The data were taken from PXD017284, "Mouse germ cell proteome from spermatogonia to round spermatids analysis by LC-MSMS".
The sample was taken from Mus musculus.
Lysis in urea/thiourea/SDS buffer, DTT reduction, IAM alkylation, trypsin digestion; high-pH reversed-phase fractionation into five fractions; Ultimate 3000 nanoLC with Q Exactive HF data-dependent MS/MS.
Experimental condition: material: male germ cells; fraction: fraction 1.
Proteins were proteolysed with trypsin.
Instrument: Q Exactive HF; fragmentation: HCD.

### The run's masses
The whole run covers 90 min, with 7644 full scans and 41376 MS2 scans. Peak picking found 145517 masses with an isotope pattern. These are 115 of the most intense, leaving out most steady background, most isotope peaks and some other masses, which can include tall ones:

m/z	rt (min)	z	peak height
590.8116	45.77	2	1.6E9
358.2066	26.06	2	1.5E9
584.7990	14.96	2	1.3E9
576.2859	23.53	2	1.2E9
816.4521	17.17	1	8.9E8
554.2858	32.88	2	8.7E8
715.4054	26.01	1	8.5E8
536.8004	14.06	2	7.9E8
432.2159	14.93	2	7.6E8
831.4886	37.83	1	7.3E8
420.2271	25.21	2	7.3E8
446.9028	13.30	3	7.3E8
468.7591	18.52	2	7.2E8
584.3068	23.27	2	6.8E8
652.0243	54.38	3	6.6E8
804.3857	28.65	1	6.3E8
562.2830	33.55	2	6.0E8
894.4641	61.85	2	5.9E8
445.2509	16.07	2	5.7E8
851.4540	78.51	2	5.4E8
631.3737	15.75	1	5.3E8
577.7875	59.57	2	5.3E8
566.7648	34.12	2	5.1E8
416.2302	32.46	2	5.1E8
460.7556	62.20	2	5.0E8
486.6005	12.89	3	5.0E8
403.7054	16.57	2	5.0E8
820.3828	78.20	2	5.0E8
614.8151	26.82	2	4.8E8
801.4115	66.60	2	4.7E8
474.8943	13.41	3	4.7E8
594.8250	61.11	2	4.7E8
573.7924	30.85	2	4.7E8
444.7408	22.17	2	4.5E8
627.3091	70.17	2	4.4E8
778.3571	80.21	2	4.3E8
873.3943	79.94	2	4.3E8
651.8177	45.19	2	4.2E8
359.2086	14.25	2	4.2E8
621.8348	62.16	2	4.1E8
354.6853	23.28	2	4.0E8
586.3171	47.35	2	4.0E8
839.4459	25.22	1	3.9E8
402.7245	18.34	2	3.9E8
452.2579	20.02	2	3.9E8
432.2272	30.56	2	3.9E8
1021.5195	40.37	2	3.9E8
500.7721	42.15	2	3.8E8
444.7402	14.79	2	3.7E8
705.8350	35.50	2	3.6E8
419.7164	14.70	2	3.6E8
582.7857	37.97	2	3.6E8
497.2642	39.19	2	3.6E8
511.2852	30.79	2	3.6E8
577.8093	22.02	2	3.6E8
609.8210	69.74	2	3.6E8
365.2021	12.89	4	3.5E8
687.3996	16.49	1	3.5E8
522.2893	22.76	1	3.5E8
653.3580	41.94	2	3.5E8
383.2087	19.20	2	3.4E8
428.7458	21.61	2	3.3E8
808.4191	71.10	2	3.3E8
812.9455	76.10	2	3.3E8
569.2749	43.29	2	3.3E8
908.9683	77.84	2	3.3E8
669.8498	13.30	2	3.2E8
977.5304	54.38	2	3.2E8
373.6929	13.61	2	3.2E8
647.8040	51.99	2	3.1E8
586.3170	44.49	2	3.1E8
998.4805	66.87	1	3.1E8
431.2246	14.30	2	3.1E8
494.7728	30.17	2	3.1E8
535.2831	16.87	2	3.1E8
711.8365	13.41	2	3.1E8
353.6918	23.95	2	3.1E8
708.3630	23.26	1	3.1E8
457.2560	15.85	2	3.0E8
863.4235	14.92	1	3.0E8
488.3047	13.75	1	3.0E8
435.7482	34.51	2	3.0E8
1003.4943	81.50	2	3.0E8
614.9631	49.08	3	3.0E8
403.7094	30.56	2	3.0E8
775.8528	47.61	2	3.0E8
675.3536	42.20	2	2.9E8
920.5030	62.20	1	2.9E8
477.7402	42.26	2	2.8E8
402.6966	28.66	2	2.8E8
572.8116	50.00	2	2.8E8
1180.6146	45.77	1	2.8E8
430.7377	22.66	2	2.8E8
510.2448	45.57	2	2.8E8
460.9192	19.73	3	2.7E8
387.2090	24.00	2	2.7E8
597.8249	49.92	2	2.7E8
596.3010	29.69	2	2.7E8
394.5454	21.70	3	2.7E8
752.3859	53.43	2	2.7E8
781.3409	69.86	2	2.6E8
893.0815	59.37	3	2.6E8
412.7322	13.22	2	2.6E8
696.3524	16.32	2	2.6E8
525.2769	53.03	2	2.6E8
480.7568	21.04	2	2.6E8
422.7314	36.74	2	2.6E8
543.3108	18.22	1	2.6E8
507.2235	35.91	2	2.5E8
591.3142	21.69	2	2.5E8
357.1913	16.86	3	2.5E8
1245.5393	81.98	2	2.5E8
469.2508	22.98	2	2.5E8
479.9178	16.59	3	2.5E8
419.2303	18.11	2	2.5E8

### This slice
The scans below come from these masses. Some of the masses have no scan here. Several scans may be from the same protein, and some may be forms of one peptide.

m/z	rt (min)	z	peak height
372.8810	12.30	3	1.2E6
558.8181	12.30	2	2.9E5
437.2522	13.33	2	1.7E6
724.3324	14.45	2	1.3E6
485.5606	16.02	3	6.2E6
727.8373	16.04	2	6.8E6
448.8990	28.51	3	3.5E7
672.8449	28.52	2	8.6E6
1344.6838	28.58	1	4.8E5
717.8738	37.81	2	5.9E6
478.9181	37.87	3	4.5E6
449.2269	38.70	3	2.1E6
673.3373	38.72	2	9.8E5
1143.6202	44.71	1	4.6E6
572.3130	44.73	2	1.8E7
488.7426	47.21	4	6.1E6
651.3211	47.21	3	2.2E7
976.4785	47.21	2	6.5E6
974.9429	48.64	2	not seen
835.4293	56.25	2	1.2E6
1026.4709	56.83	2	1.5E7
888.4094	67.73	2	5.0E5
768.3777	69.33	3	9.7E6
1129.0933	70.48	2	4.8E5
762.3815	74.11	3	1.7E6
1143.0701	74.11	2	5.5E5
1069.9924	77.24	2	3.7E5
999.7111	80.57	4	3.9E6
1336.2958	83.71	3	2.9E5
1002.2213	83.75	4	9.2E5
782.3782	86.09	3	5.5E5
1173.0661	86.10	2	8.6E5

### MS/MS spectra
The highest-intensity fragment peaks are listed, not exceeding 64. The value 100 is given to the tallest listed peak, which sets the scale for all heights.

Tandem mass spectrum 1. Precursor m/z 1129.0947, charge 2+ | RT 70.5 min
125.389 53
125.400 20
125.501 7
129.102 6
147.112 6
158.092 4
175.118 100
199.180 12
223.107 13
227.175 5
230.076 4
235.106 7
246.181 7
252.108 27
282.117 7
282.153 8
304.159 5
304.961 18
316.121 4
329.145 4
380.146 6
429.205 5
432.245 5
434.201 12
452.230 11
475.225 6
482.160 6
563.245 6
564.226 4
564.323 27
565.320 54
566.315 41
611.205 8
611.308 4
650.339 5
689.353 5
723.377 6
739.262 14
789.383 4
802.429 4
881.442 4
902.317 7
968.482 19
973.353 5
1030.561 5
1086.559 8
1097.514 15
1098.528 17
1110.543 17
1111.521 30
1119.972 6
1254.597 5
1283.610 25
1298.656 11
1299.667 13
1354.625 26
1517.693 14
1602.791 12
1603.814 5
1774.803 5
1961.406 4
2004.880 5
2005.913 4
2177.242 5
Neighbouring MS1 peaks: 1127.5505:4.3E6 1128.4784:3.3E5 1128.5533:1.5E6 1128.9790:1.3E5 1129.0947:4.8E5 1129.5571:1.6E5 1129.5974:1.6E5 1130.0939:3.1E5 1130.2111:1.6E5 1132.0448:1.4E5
Annotation: 129.102 = y1-H2O; 147.112 = y1; 199.180 = a2; 227.175 = b2; 246.181 = y2; 432.245 = y4; 789.383 = y7; 1030.561 = y9; 1602.791 = y14
Top candidate: IISNNLSNIEELKEIDADVK
Confidence: strong
Protein: Pyruvate dehydrogenase E1 component subunit alpha, testis-specific form, mitochondrial (Pdha2, P35487)

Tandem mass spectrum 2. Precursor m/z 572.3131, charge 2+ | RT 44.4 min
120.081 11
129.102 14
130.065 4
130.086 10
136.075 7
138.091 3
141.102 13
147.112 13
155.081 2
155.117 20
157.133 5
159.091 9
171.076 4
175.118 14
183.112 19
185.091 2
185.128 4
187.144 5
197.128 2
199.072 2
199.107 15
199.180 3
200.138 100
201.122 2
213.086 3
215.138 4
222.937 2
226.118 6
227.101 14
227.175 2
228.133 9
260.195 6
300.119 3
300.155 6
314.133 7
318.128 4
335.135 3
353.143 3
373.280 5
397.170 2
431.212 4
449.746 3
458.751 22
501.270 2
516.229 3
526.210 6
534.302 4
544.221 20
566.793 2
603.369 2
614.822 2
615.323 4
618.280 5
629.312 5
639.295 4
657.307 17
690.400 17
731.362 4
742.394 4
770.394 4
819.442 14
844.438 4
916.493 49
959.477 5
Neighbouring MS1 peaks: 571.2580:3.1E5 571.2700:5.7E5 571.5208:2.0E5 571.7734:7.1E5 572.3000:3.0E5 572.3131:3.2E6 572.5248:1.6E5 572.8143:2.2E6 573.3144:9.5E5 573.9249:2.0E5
Annotation: 129.102 = y1-H2O; 130.086 = y1-NH3; 147.112 = y1; 199.107 = PE-CO internal; 199.180 = IL-CO internal; 200.138 = a2; 227.101 = PE internal; 227.175 = IL internal; 228.133 = b2; 260.195 = y2; 300.119 = EST-H2O internal; 314.133 = PES internal; 318.128 = EST internal; 373.280 = y3; 431.212 = STEI internal; 449.746 = y8-H2O^2; 458.751 = y8^2; 544.221 = PESTE internal; 603.369 = y5; 657.307 = PESTEI internal; 690.400 = y6; 819.442 = y7; 916.493 = y8
Top candidate: NIPESTEILK
Confidence: very strong
Protein: Proteasome assembly chaperone 1 (Psmg1, Q9JK23)

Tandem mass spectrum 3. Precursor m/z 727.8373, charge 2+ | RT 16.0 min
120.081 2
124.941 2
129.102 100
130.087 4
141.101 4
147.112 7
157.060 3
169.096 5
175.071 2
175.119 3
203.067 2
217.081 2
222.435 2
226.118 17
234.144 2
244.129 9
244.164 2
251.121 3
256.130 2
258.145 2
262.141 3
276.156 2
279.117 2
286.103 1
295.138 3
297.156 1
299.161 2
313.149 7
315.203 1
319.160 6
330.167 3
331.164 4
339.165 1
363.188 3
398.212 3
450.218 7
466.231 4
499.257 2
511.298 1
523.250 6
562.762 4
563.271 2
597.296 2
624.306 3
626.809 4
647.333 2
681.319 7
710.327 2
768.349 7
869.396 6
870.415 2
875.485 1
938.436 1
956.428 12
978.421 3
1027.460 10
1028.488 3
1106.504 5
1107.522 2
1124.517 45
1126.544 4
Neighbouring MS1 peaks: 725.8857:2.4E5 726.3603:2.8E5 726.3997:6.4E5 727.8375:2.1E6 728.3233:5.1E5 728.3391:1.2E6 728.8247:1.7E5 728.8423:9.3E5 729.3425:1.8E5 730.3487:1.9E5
Annotation: 120.081 = imm(F); 129.102 = y1-H2O; 130.087 = y1-NH3; 141.101 = PA-CO internal; 147.112 = y1; 169.096 = PA internal; 175.071 = a2; 203.067 = b2; 244.129 = y2-H2O; 256.130 = PAS internal; 262.141 = y2; 313.149 = b3-H2O; 319.160 = y3; 331.164 = b3; 466.231 = y4; 523.250 = y5; 562.762 = y12^2; 626.809 = y13^2; 681.319 = y7; 768.349 = y8; 869.396 = y9; 956.428 = y10; 1027.460 = y11; 1106.504 = y12-H2O; 1124.517 = y12
Top candidate: SDKPASTSGTGFGDK
Confidence: very strong
Protein: Nuclear pore complex protein Nup153 (Nup153, E9Q3G8)

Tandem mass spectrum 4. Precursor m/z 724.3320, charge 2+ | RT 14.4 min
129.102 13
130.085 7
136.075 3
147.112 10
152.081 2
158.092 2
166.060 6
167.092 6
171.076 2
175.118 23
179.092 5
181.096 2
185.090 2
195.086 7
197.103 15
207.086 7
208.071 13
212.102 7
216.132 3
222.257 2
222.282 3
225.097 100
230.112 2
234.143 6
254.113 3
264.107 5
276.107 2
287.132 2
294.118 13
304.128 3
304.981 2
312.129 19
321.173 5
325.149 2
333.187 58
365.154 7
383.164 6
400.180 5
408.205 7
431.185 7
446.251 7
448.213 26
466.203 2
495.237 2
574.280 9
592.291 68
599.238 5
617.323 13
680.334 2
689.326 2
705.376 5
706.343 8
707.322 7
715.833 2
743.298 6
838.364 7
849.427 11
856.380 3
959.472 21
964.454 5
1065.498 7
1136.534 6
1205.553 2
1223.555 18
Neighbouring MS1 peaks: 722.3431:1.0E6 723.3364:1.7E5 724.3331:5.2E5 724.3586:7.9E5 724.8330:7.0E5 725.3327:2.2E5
Annotation: 129.102 = y1-H2O; 130.085 = y1-NH3; 147.112 = y1; 185.090 = PS internal; 197.103 = a2; 207.086 = b2-H2O; 216.132 = y2-H2O; 225.097 = b2; 234.143 = y2; 294.118 = b3-H2O; 312.129 = b3; 321.173 = y3; 365.154 = b4-H2O; 383.164 = b4; 408.205 = y4; 466.203 = b5-H2O; 495.237 = y5; 574.280 = y6-H2O; 592.291 = y6; 599.238 = b6; 705.376 = y7; 743.298 = b8; 838.364 = b9-H2O; 849.427 = y9; 856.380 = b9; 964.454 = y10; 1065.498 = y11; 1136.534 = y12; 1205.553 = y13-H2O; 1223.555 = y13
Top candidate: SHSATN(deam)GSIPSSSSK
Confidence: very strong
Protein: Macoilin (Maco1, Q7TQE6)

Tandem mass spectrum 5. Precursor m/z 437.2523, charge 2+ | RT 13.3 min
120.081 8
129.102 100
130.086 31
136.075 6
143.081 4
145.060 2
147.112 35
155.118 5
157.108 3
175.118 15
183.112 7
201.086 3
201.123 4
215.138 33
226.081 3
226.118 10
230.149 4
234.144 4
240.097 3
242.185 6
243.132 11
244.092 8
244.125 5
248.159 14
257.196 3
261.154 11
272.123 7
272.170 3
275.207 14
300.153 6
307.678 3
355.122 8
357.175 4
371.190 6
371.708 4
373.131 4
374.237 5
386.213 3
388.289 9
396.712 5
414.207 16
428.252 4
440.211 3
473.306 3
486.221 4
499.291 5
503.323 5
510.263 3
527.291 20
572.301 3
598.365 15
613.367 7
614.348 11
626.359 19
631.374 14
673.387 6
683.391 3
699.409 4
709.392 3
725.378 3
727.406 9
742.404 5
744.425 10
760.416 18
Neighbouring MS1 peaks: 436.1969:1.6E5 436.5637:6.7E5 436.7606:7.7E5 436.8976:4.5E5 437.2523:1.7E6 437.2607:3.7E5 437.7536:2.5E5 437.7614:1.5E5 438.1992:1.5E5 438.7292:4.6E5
Annotation: 129.102 = y1-H2O; 130.086 = y1-NH3; 147.112 = y1; 215.138 = a2; 243.132 = b2; 257.196 = y2-H2O; 275.207 = y2; 307.678 = y5-NH3^2; 355.122 = EQD-H2O internal; 357.175 = QDL internal; 371.190 = b3; 371.708 = y6-H2O^2; 373.131 = EQD internal; 388.289 = y3; 428.252 = precursor-H2O^2; 486.221 = b4; 503.323 = y4; 613.367 = y5-H2O; 614.348 = y5-NH3; 631.374 = y5; 709.392 = b6-H2O; 727.406 = b6; 742.404 = y6-H2O; 760.416 = y6
Top candidate: LEQDLKK
Confidence: weak
Other possibilities: LEQDIKK - weak
The sequence fits with Ile and with Leu.
Protein: Macoilin (Maco1, Q7TQE6) (or a close relative)

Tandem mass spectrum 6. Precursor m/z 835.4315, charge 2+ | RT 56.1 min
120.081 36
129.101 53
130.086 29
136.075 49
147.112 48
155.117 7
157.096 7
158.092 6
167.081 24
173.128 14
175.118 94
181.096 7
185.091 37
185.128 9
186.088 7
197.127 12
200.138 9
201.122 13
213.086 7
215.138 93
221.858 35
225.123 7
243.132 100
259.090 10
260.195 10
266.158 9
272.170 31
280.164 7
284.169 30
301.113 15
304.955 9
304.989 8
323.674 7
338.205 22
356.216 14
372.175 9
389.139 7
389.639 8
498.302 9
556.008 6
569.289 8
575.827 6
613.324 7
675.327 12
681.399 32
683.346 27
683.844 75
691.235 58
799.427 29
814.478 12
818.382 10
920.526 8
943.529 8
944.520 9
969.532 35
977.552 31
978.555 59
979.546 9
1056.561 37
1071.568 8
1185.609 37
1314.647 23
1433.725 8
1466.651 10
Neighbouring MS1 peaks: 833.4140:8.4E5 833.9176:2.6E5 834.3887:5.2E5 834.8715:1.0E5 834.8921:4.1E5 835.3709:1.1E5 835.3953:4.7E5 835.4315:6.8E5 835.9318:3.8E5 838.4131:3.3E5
Annotation: 129.101 = y1-H2O; 130.086 = y1-NH3; 147.112 = y1; 215.138 = a2; 225.123 = b2-H2O; 243.132 = b2; 266.158 = y2-H2O; 284.169 = y2; 338.205 = b3-H2O; 356.216 = b3; 372.175 = LEE internal; 498.302 = y4; 613.324 = y5; 799.427 = y7; 969.532 = y9; 1056.561 = y10; 1185.609 = y11; 1314.647 = y12
Top candidate: ELLEESGLSVDTLHK
Confidence: very strong
Protein: Oxidized purine nucleoside triphosphate hydrolase (Nudt1, P53368)

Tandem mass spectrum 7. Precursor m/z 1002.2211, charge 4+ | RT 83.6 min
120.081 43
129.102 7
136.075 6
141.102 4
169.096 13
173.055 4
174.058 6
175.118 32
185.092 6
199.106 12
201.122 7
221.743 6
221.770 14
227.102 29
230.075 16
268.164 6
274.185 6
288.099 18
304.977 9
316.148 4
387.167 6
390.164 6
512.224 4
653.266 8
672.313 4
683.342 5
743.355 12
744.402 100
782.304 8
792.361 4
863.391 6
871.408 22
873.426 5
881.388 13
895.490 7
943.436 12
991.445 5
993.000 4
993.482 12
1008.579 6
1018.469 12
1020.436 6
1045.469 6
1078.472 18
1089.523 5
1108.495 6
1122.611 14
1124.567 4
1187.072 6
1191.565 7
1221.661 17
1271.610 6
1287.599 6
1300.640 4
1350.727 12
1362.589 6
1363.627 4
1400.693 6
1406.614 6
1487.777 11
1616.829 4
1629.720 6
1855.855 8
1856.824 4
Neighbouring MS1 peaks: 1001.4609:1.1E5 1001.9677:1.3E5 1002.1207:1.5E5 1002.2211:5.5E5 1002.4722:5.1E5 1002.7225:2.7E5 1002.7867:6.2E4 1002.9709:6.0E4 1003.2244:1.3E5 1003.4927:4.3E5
Annotation: 120.081 = imm(F); 136.075 = imm(Y); 175.118 = y1; 268.164 = PAV internal; 274.185 = y2; 672.313 = b6; 743.355 = b7; 744.402 = y6; 871.408 = b8; 1018.469 = b9; 1089.523 = b10; 1124.567 = y9; 1187.072 = y20^2; 1287.599 = y10; 1400.693 = y11
Top candidate: KEVEDAAQFATTDPEPAVEDIANYLYHQDPPFEVR as its M+1 isotope
Confidence: strong
Protein: Pyruvate dehydrogenase E1 component subunit alpha, testis-specific form, mitochondrial (Pdha2, P35487)

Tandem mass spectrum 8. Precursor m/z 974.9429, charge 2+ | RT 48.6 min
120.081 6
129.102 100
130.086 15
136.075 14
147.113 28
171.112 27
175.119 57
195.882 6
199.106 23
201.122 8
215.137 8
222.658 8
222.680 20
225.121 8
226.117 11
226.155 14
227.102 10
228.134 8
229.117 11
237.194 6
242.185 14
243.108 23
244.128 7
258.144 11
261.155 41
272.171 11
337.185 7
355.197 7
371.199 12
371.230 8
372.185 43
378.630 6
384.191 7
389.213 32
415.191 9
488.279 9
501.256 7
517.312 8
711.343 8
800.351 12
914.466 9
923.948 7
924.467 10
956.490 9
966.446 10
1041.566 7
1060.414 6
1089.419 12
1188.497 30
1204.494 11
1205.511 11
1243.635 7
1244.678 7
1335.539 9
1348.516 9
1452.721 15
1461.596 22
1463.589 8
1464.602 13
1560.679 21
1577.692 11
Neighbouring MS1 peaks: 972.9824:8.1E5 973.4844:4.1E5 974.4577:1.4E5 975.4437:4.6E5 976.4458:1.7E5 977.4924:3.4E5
Annotation: 129.102 = y1-H2O; 130.086 = y1-NH3; 147.113 = y1; 226.155 = b2; 244.128 = y2-NH3; 261.155 = y2; 337.185 = b3-H2O; 355.197 = b3; 372.185 = y3-NH3; 389.213 = y3; 488.279 = y4; 800.351 = b7; 966.446 = precursor-NH3^2; 1089.419 = b9; 1188.497 = b10; 1348.516 = b11; 1461.596 = b12; 1560.679 = b13
Top candidate: KPEGSWDC(cam)EVC(cam)LVQNK
Confidence: very strong
Protein: Nuclear pore complex protein Nup153 (Nup153, E9Q3G8)

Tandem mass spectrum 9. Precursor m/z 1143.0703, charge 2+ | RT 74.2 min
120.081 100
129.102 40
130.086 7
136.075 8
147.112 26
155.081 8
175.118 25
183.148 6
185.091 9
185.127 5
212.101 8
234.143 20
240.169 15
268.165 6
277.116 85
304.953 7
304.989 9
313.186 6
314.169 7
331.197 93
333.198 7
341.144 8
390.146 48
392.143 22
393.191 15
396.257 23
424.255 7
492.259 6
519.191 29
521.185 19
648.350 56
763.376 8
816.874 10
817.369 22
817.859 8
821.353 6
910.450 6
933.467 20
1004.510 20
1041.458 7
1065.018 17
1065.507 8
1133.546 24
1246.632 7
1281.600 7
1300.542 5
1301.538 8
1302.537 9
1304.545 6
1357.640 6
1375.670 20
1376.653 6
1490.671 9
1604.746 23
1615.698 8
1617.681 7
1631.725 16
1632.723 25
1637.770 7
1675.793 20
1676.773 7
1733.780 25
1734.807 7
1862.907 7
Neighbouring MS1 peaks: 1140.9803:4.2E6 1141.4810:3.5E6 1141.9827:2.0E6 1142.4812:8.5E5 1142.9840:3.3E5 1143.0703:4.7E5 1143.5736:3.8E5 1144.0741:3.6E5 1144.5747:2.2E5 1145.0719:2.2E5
Annotation: 129.102 = a2; 175.118 = y1; 268.165 = GPI internal; 314.169 = IEA internal; 393.191 = y3; 396.257 = a5; 424.255 = b5; 492.259 = y4; 648.350 = y6; 763.376 = y7; 910.450 = b9; 933.467 = y9; 1004.510 = y10; 1065.018 = y20^2; 1133.546 = y11; 1246.632 = y12; 1281.600 = b12; 1357.640 = y13-H2O; 1375.670 = y13; 1490.671 = y14; 1604.746 = y15; 1637.770 = b16; 1676.773 = b17-H2O; 1733.780 = y16
Top candidate: GVGPIKENDEIEAGIDGVVSMR
Confidence: very strong
Protein: Oxaloacetate tautomerase FAHD1, mitochondrial (Fahd1, Q8R0F8)

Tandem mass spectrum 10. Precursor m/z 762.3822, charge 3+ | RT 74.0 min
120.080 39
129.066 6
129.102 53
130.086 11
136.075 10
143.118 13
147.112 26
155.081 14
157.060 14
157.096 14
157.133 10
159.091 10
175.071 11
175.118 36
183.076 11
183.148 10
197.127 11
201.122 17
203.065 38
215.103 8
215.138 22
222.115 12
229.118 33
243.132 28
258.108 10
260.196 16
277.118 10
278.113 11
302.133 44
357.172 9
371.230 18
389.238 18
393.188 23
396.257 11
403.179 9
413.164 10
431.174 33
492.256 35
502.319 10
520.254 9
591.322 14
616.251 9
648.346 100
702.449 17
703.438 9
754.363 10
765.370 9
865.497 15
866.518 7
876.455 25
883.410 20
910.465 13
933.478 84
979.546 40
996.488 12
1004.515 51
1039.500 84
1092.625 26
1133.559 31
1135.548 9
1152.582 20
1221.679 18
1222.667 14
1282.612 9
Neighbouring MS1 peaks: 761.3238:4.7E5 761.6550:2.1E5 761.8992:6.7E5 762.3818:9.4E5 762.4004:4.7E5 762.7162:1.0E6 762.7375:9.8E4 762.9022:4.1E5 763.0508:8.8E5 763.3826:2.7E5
Same neutral mass as scan 9, in a different charge state and at about the same time. Shared peaks include that scan's b9, y1, y3, y4, y6, y9, y10 and y11.
Annotation: 129.066 = AG internal; 129.102 = a2; 155.081 = GP internal; 157.096 = b2; 175.118 = y1; 201.122 = ID-CO internal; 215.138 = EI-CO internal; 229.118 = ID internal; 243.132 = EI internal; 258.108 = EAG internal; 357.172 = AGID internal; 393.188 = y3; 396.257 = GPIK internal; 492.256 = y4; 520.254 = b10^2; 591.322 = y5; 648.346 = y6; 876.455 = y8; 910.465 = b9; 933.478 = y9; 1004.515 = y10; 1039.500 = b10; 1133.559 = y11; 1135.548 = b11-NH3; 1152.582 = b11
Top candidate: GVGPIKENDEIEAGIDGVVSMR
Confidence: very strong
Protein: Oxaloacetate tautomerase FAHD1, mitochondrial (Fahd1, Q8R0F8)

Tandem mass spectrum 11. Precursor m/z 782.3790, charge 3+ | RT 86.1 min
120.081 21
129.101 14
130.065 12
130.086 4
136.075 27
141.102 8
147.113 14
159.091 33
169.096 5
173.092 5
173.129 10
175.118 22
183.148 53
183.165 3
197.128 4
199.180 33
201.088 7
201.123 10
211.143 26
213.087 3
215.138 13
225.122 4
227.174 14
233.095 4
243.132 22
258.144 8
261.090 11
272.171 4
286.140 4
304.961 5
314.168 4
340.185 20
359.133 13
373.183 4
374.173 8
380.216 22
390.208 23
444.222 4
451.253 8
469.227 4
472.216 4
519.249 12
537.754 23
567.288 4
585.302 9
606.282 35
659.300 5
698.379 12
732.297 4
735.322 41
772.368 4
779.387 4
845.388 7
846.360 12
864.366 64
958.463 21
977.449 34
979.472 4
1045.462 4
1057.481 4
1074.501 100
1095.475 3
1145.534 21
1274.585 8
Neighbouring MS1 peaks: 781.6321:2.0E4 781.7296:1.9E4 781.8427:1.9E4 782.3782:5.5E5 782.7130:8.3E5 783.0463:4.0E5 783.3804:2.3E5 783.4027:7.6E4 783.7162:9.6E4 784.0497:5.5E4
Annotation: 141.102 = AP-CO internal; 159.091 = imm(W); 169.096 = AP internal; 173.092 = EA-CO internal; 175.118 = y1; 183.148 = PL-CO internal; 199.180 = a2; 201.088 = EA internal; 211.143 = PL internal; 215.138 = EL-CO internal; 225.122 = EL-H2O internal; 227.174 = b2; 233.095 = ME-CO internal; 243.132 = EL internal; 261.090 = ME internal; 286.140 = GDI internal; 314.168 = LEA internal; 340.185 = PLE internal; 359.133 = WGD internal; 373.183 = y3-NH3; 374.173 = IME internal; 390.208 = y3; 469.227 = PLEE internal; 472.216 = LWGD internal; 519.249 = y4; 537.754 = y9^2; 567.288 = b5-H2O; 585.302 = b5; 606.282 = y5; 698.379 = b6; 735.322 = y6; 846.360 = y7-H2O; 864.366 = y7; 958.463 = b8; 977.449 = y8; 1057.481 = y9-NH3; 1074.501 = y9; 1145.534 = y10; 1274.585 = y11
Top candidate: LLWGDIMELEAPLEESESQR
Confidence: very strong
Protein: ATP-dependent RNA helicase DDX50 (Ddx50, Q99MJ9)

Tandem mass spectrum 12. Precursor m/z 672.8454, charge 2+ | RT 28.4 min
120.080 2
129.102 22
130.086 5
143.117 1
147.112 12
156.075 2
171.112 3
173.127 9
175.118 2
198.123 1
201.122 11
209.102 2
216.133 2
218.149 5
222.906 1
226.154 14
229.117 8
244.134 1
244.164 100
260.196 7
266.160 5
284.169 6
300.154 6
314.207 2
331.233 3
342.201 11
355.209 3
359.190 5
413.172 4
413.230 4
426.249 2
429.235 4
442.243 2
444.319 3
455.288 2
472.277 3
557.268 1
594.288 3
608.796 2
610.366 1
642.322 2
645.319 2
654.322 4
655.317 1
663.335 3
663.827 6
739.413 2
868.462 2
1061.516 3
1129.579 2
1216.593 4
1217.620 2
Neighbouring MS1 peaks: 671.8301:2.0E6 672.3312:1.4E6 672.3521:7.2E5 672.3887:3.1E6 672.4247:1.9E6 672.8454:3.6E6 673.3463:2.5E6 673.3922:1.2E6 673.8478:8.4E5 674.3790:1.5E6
Annotation: 120.080 = imm(F); 129.102 = y1-H2O; 130.086 = y1-NH3; 147.112 = y1; 198.123 = b2-H2O; 216.133 = b2; 266.160 = y2-H2O; 284.169 = y2; 355.209 = y3; 426.249 = y4; 608.796 = y11^2; 610.366 = y6; 739.413 = y7; 868.462 = y8; 1061.516 = b10; 1129.579 = y10; 1216.593 = y11
Top candidate: KSNFEEALAAHK
Confidence: very strong
Protein: Protein disulfide-isomerase (P4hb, P09103)

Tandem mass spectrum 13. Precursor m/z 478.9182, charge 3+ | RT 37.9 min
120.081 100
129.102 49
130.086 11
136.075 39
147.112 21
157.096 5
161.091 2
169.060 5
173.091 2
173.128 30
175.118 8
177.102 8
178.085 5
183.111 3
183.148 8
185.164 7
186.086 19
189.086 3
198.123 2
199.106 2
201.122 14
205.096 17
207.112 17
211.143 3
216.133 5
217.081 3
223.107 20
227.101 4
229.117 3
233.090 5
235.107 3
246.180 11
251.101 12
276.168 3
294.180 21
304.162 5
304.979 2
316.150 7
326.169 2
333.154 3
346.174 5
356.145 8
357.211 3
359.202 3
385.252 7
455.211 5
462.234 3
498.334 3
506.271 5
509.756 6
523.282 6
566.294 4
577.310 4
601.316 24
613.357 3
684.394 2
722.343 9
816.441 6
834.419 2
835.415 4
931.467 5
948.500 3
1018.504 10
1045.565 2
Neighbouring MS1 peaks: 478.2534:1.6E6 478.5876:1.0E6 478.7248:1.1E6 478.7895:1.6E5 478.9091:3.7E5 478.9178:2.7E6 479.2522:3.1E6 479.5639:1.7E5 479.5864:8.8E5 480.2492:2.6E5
Annotation: 120.081 = imm(F); 129.102 = y1-H2O; 130.086 = y1-NH3; 147.112 = y1; 177.102 = a2; 205.096 = b2; 246.180 = y2; 276.168 = a3; 304.162 = b3; 316.150 = LSD internal; 356.145 = PEE internal; 357.211 = y3-H2O; 455.211 = PEEV internal; 509.756 = y9^2; 566.294 = y10^2; 601.316 = y5; 816.441 = y7; 931.467 = y8; 1018.504 = y9
Top candidate: FGVLSDSKPEEVK
Confidence: very strong
Protein: Nuclear pore complex protein Nup153 (Nup153, E9Q3G8)

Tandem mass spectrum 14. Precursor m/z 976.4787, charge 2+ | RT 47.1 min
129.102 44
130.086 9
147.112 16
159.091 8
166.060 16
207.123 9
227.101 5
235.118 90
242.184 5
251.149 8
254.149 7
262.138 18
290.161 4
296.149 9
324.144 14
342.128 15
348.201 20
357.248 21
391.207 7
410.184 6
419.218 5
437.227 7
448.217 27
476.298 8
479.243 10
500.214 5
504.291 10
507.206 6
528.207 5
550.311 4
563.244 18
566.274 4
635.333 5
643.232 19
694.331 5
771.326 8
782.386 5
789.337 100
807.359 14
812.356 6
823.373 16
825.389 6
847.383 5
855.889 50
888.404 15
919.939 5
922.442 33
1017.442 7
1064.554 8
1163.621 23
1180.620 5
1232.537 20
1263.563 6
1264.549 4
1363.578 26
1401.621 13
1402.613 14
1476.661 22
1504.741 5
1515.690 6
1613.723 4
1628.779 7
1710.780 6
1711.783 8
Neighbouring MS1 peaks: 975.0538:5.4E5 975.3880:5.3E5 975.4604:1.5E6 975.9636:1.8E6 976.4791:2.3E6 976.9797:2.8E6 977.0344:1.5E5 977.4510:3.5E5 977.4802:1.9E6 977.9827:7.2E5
Annotation: 129.102 = y1-H2O; 130.086 = y1-NH3; 147.112 = y1; 159.091 = imm(W); 207.123 = PH-CO internal; 227.101 = PE internal; 235.118 = PH internal; 242.184 = b2; 251.149 = HL internal; 262.138 = y2; 342.128 = PED internal; 348.201 = PHL internal; 448.217 = y3; 476.298 = b4; 479.243 = PHLM internal; 528.207 = PEDW internal; 563.244 = y4; 566.274 = PHLMS internal; 643.232 = PEDWD internal; 694.331 = PHLMSQ internal; 771.326 = y6-H2O; 789.337 = y6; 807.359 = y13^2; 847.383 = y14-NH3^2; 855.889 = y14^2; 888.404 = y7; 919.939 = y15^2; 1017.442 = y8; 1064.554 = b9; 1163.621 = b10; 1232.537 = y10; 1363.578 = y11; 1476.661 = y12; 1504.741 = b13; 1613.723 = y13; 1710.780 = y14; 1711.783 = y14 iso1
Top candidate: IKPHLMSQEVPEDWDK
Confidence: very strong
Protein: Protein disulfide-isomerase (P4hb, P09103)

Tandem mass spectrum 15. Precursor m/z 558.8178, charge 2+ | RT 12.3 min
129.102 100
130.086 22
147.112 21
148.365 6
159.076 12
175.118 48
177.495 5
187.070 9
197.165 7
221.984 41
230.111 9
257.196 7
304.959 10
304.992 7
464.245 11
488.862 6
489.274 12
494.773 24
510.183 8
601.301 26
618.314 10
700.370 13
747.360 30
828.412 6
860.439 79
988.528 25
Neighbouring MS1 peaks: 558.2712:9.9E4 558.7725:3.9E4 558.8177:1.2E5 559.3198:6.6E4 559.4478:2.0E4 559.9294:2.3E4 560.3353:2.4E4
Annotation: 175.118 = y1; 257.196 = b2; 489.274 = y5; 494.773 = y9^2; 601.301 = y6-NH3; 618.314 = y6; 747.360 = y7; 860.439 = y8; 988.528 = y9
Top candidate: KKLEEATAAR
Confidence: very strong
Protein: Macoilin (Maco1, Q7TQE6)

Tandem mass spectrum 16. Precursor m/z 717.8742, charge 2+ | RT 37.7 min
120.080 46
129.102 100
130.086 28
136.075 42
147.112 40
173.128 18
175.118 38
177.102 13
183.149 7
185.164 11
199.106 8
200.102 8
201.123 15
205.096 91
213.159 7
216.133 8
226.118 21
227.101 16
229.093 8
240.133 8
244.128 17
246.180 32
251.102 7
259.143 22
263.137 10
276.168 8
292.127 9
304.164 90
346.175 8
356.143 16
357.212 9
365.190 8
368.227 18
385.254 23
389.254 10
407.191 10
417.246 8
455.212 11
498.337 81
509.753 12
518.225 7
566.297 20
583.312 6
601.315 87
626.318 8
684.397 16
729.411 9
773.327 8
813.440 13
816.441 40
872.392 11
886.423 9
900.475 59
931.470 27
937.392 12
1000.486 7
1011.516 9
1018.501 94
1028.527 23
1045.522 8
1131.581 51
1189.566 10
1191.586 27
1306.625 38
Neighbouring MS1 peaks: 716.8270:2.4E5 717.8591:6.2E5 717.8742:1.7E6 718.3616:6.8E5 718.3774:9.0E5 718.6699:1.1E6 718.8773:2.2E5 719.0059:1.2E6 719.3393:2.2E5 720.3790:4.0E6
The same neutral mass as scan 13, at another charge and at about the same time. The peaks in common include that scan's b3, y1, y2, y5, y7, y9, y9^2 and y10^2.
Annotation: 120.080 = imm(F); 129.102 = y1-H2O; 130.086 = y1-NH3; 147.112 = y1; 173.128 = LS-CO internal; 177.102 = a2; 185.164 = VL-CO internal; 199.106 = PE-CO internal; 201.123 = LS internal; 205.096 = b2; 213.159 = VL internal; 216.133 = SK internal; 227.101 = PE internal; 246.180 = y2; 276.168 = a3; 304.164 = b3; 356.143 = PEE internal; 357.212 = y3-H2O; 389.254 = a4; 417.246 = b4; 455.212 = PEEV internal; 509.753 = y9^2; 566.297 = y10^2; 583.312 = y5-H2O; 601.315 = y5; 729.411 = y6; 816.441 = y7; 1000.486 = y9-H2O; 1018.501 = y9; 1131.581 = y10; 1189.566 = b11
Top candidate: FGVLSDSKPEEVK
Confidence: very strong
Protein: Nuclear pore complex protein Nup153 (Nup153, E9Q3G8)

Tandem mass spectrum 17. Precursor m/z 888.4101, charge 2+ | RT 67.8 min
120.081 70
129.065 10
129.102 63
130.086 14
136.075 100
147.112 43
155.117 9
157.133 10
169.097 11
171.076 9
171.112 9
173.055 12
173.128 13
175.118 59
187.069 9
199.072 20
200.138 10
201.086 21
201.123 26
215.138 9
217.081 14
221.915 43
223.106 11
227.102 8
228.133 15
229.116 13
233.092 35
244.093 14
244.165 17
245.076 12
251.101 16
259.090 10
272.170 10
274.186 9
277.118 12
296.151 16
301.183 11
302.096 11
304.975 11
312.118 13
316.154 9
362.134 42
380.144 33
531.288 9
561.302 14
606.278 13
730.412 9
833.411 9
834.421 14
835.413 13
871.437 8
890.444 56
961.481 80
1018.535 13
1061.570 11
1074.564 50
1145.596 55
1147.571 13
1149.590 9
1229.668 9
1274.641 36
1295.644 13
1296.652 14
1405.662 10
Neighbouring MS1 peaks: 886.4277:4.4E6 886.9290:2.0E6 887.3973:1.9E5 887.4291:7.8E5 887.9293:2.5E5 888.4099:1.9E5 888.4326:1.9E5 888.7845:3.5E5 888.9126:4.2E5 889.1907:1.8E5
Annotation: 173.055 = b2; 175.118 = y1; 274.186 = y2; 302.096 = b3; 730.412 = y7; 890.444 = y8; 961.481 = y9; 1074.564 = y10; 1145.596 = y11; 1274.641 = y12
Top candidate: GDEEAEALAC(cam)SANALVR
Confidence: very strong
Protein: Solute carrier family 12 member 9 (Slc12a9, Q99MR3)

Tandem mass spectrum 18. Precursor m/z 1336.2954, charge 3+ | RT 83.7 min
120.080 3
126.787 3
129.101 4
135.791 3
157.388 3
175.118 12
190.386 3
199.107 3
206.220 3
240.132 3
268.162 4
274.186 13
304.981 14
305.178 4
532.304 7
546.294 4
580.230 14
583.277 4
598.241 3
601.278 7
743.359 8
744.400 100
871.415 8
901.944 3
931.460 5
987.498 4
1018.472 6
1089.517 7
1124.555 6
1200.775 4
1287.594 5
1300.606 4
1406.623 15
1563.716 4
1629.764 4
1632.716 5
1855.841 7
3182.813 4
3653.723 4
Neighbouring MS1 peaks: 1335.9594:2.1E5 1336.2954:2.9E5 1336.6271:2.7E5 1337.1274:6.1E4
Annotation: 120.080 = imm(F); 175.118 = y1; 240.132 = b2-H2O; 268.162 = PAV internal; 274.186 = y2; 583.277 = b5-H2O; 601.278 = b5; 743.359 = b7; 744.400 = y6; 871.415 = b8; 931.460 = y15^2; 987.498 = y8; 1018.472 = b9; 1089.517 = b10; 1124.555 = y9; 1287.594 = y10; 1406.623 = b13; 1632.716 = b15
Top candidate: KEVEDAAQFATTDPEPAVEDIANYLYHQDPPFEVR as its M+2 isotope
Confidence: strong
Protein: Pyruvate dehydrogenase E1 component subunit alpha, testis-specific form, mitochondrial (Pdha2, P35487)

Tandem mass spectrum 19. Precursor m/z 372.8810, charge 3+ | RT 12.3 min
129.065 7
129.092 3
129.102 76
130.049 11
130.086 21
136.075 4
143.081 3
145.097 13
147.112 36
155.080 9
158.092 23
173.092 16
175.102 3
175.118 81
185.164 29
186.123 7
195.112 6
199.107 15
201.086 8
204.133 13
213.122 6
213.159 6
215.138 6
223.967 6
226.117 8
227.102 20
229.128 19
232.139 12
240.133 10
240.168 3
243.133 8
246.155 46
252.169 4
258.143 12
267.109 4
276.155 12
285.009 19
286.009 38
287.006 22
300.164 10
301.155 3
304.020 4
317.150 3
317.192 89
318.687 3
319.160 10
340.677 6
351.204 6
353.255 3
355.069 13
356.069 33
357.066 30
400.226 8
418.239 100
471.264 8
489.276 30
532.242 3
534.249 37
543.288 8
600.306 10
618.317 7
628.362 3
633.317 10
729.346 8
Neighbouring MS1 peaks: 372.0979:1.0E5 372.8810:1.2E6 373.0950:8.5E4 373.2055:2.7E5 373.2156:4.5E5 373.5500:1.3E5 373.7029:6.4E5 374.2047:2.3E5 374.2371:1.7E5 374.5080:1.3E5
Same neutral mass as scan 15, at another charge and at about the same time. Shared peaks include that scan's y1, y5 and y6.
Annotation: 129.102 = b2^2; 143.081 = AA internal; 145.097 = AT-CO internal; 155.080 = AT-H2O internal; 158.092 = y1-NH3; 173.092 = AT internal; 175.118 = y1; 201.086 = EA internal; 215.138 = LE-CO internal; 229.128 = y2-NH3; 240.168 = b2-NH3; 243.133 = LE internal; 246.155 = y2; 300.164 = y3-NH3; 317.192 = y3; 353.255 = b3-NH3; 400.226 = y4-H2O; 418.239 = y4; 471.264 = y5-H2O; 489.276 = y5; 600.306 = y6-H2O; 618.317 = y6; 628.362 = b5; 729.346 = y7-H2O
Top candidate: KKLEEATAAR
Confidence: very strong
Protein: Macoilin (Maco1, Q7TQE6)

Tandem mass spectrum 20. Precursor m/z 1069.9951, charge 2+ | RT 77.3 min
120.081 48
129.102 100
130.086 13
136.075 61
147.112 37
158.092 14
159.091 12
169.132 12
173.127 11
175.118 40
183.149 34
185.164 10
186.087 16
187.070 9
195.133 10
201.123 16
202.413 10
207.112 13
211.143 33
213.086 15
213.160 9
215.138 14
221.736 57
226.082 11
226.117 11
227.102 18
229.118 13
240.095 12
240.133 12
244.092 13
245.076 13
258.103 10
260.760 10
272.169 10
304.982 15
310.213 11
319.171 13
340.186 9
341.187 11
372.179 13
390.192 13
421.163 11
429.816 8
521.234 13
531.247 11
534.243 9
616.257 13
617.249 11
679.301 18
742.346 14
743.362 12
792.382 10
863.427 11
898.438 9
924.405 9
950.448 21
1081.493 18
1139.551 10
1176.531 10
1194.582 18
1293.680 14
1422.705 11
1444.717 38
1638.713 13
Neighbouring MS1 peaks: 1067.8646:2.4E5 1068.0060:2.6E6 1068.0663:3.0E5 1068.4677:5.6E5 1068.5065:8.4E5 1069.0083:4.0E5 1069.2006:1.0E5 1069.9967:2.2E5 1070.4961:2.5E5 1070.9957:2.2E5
Annotation: 129.102 = y1-H2O; 130.086 = y1-NH3; 147.112 = y1; 226.082 = b2-H2O; 244.092 = b2; 390.192 = y3; 521.234 = y4; 616.257 = b5; 679.301 = y6; 792.382 = y7; 863.427 = y8; 950.448 = y9; 1081.493 = y10; 1194.582 = y11; 1293.680 = y12; 1422.705 = y13
Top candidate: ENEKDTEVLMSALSAMQDK
Confidence: very strong
Protein: Macoilin (Maco1, Q7TQE6)

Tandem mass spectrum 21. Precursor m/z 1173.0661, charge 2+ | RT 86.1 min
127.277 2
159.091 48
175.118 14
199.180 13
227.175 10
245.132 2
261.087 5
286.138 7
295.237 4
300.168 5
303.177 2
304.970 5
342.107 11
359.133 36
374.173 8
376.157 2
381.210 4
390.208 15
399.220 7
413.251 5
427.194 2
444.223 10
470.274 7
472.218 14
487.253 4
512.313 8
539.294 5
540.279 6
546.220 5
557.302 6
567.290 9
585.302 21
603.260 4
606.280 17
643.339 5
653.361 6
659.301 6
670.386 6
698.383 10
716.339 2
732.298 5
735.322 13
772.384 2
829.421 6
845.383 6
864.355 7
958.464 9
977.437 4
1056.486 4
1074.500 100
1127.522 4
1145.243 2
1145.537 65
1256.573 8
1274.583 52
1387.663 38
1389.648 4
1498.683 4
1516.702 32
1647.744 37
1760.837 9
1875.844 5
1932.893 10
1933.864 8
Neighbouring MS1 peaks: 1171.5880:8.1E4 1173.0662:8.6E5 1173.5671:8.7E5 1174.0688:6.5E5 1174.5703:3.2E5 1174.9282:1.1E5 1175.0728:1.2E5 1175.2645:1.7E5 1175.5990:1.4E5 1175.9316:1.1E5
The same neutral mass as scan 11, in a different charge state and at about the same time. Shared peaks include scan 11's y1, y3, y5, y6, y7, y9, y10 and y11.
Annotation: 159.091 = imm(W); 175.118 = y1; 199.180 = a2; 227.175 = b2; 245.132 = IM internal; 261.087 = ME internal; 286.138 = GDI internal; 300.168 = LW internal; 303.177 = y2; 359.133 = WGD internal; 374.173 = IME internal; 390.208 = y3; 413.251 = b3; 470.274 = b4; 472.218 = LWGD internal; 487.253 = IMEL internal; 557.302 = a5; 567.290 = b5-H2O; 585.302 = b5; 606.280 = y5; 670.386 = a6; 698.383 = b6; 735.322 = y6; 829.421 = b7; 864.355 = y7; 958.464 = b8; 1056.486 = y9-H2O; 1074.500 = y9; 1127.522 = y10-H2O; 1145.537 = y10; 1256.573 = y11-H2O; 1274.583 = y11; 1387.663 = y12; 1498.683 = y13-H2O; 1516.702 = y13; 1647.744 = y14; 1760.837 = y15; 1875.844 = y16; 1932.893 = y17
Top candidate: LLWGDIMELEAPLEESESQR
Confidence: very strong
Protein: ATP-dependent RNA helicase DDX50 (Ddx50, Q99MJ9)

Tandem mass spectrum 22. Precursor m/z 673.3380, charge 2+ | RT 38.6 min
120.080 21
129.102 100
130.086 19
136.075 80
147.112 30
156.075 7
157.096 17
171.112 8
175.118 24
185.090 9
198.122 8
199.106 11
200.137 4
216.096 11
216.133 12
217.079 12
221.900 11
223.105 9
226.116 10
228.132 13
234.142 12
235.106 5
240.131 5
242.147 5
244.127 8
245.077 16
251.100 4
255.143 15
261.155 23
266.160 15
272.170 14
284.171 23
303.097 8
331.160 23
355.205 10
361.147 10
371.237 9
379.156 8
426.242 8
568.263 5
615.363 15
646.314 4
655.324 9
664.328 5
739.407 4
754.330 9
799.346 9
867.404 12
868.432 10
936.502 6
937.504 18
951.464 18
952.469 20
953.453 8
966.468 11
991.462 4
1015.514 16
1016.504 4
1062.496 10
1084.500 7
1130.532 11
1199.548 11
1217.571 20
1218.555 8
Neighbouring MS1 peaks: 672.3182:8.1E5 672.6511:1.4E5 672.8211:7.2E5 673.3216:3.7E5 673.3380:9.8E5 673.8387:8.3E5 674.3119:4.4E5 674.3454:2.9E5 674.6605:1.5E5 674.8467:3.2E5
Against scan 12, this peptide measures about 0.99 Da heavier. Shared peaks include that scan's b2, y1, y2, y3, y4 and y7. Moved by the same mass: that scan's b10 to 1062.496, y11 to 1217.571.
Annotation: 120.080 = imm(F); 129.102 = y1-H2O; 130.086 = y1-NH3; 147.112 = y1; 198.122 = b2-H2O; 199.106 = b2-NH3; 216.133 = b2; 266.160 = y2-H2O; 284.171 = y2; 331.160 = b3; 355.205 = y3; 426.242 = y4; 664.328 = precursor-H2O^2; 739.407 = y7; 868.432 = y8; 991.462 = b9; 1015.514 = y9; 1062.496 = b10; 1130.532 = y10; 1199.548 = b11; 1217.571 = y11
Top candidate: KSN(deam)FEEALAAHK
Confidence: very strong
Protein: Protein disulfide-isomerase (P4hb, P09103)

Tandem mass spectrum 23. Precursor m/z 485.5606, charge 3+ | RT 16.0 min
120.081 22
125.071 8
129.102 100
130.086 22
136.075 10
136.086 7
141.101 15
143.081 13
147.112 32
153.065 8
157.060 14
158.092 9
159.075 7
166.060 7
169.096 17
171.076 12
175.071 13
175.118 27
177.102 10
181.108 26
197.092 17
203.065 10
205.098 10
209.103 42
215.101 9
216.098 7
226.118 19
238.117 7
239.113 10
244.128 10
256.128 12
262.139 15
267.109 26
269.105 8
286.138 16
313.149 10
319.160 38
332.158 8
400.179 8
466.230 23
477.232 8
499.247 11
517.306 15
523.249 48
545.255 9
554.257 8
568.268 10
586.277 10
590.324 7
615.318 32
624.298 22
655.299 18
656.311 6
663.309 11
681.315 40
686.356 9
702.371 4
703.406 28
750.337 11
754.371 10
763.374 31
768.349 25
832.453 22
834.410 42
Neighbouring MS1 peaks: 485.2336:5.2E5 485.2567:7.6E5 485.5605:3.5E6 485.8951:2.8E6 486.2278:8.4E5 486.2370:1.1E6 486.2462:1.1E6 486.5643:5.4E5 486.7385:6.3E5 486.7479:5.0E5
Same neutral mass as scan 3, in a different charge state and at about the same time. Recurring here: scan 3's b2, y1, y2, y3, y4, y5, y7 and y8.
Annotation: 120.081 = imm(F); 129.102 = y1-H2O; 130.086 = y1-NH3; 147.112 = y1; 175.071 = a2; 203.065 = b2; 216.098 = GTG internal; 238.117 = PAS-H2O internal; 244.128 = y2-H2O; 256.128 = PAS internal; 262.139 = y2; 313.149 = b3-H2O; 319.160 = y3; 332.158 = y7-H2O^2; 466.230 = y4; 499.247 = b5; 523.249 = y5; 554.257 = y12-NH3^2; 568.268 = b6-H2O; 586.277 = b6; 624.298 = y6; 663.309 = y7-H2O; 681.315 = y7; 750.337 = y8-H2O; 768.349 = y8
Top candidate: SDKPASTSGTGFGDK
Confidence: very strong
Protein: Nuclear pore complex protein Nup153 (Nup153, E9Q3G8)

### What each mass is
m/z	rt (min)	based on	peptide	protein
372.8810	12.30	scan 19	KKLEEATAAR	Maco1
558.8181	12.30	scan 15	KKLEEATAAR	Maco1
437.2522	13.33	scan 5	LEQDLKK (I or L uncertain)	Maco1 (or a close relative)
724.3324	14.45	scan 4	SHSATN(deam)GSIPSSSSK	Maco1
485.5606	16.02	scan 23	SDKPASTSGTGFGDK	Nup153
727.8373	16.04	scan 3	SDKPASTSGTGFGDK	Nup153
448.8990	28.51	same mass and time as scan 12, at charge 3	KSNFEEALAAHK	P4hb
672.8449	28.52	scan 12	KSNFEEALAAHK	P4hb
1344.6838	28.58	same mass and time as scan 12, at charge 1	KSNFEEALAAHK	P4hb
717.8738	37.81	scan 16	FGVLSDSKPEEVK	Nup153
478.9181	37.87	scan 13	FGVLSDSKPEEVK	Nup153
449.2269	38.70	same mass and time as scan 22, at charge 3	KSN(deam)FEEALAAHK	P4hb
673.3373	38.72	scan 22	KSN(deam)FEEALAAHK	P4hb
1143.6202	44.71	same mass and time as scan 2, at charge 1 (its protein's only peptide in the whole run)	NIPESTEILK	Psmg1 (rests on one peptide)
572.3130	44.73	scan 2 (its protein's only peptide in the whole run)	NIPESTEILK	Psmg1 (rests on one peptide)
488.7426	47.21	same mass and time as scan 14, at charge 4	IKPHLMSQEVPEDWDK	P4hb
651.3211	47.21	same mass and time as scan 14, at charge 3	IKPHLMSQEVPEDWDK	P4hb
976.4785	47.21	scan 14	IKPHLMSQEVPEDWDK	P4hb
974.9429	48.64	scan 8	KPEGSWDC(cam)EVC(cam)LVQNK	Nup153
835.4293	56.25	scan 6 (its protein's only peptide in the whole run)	ELLEESGLSVDTLHK	Nudt1 (rests on one peptide)
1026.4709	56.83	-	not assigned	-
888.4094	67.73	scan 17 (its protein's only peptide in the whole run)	GDEEAEALAC(cam)SANALVR	Slc12a9 (rests on one peptide)
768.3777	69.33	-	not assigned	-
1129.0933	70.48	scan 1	IISNNLSNIEELKEIDADVK	Pdha2
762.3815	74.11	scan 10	GVGPIKENDEIEAGIDGVVSMR	Fahd1
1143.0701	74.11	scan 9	GVGPIKENDEIEAGIDGVVSMR	Fahd1
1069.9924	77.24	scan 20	ENEKDTEVLMSALSAMQDK	Maco1
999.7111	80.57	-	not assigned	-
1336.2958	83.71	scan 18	KEVEDAAQFATTDPEPAVEDIANYLYHQDPPFEVR as its M+2 isotope	Pdha2
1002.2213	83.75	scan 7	KEVEDAAQFATTDPEPAVEDIANYLYHQDPPFEVR as its M+1 isotope	Pdha2
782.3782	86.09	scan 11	LLWGDIMELEAPLEESESQR	Ddx50
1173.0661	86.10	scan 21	LLWGDIMELEAPLEESESQR	Ddx50

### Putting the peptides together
- Scans 1, 7 and 18: 2 peptides of Pyruvate dehydrogenase E1 component subunit alpha, testis-specific form, mitochondrial (Pdha2, P35487). These scans cover residues 325-379 of its 391 residues.
- Scans 3, 8, 13, 16 and 23: 3 peptides of Nuclear pore complex protein Nup153 (Nup153, E9Q3G8). These scans cover residues 699-713, 841-856 and 950-962 of its 1462 residues.
- Scans 4, 5, 15, 19 and 20: 4 peptides of Macoilin (Maco1, Q7TQE6). These scans cover residues 335-349, 386-392, 481-490 and 546-564 of its 664 residues. 1 of the peptides could also come from a close relative.
- Scans 12, 14 and 22: 2 peptides of Protein disulfide-isomerase (P4hb, P09103). These scans cover residues 33-44 and 353-368 of its 509 residues.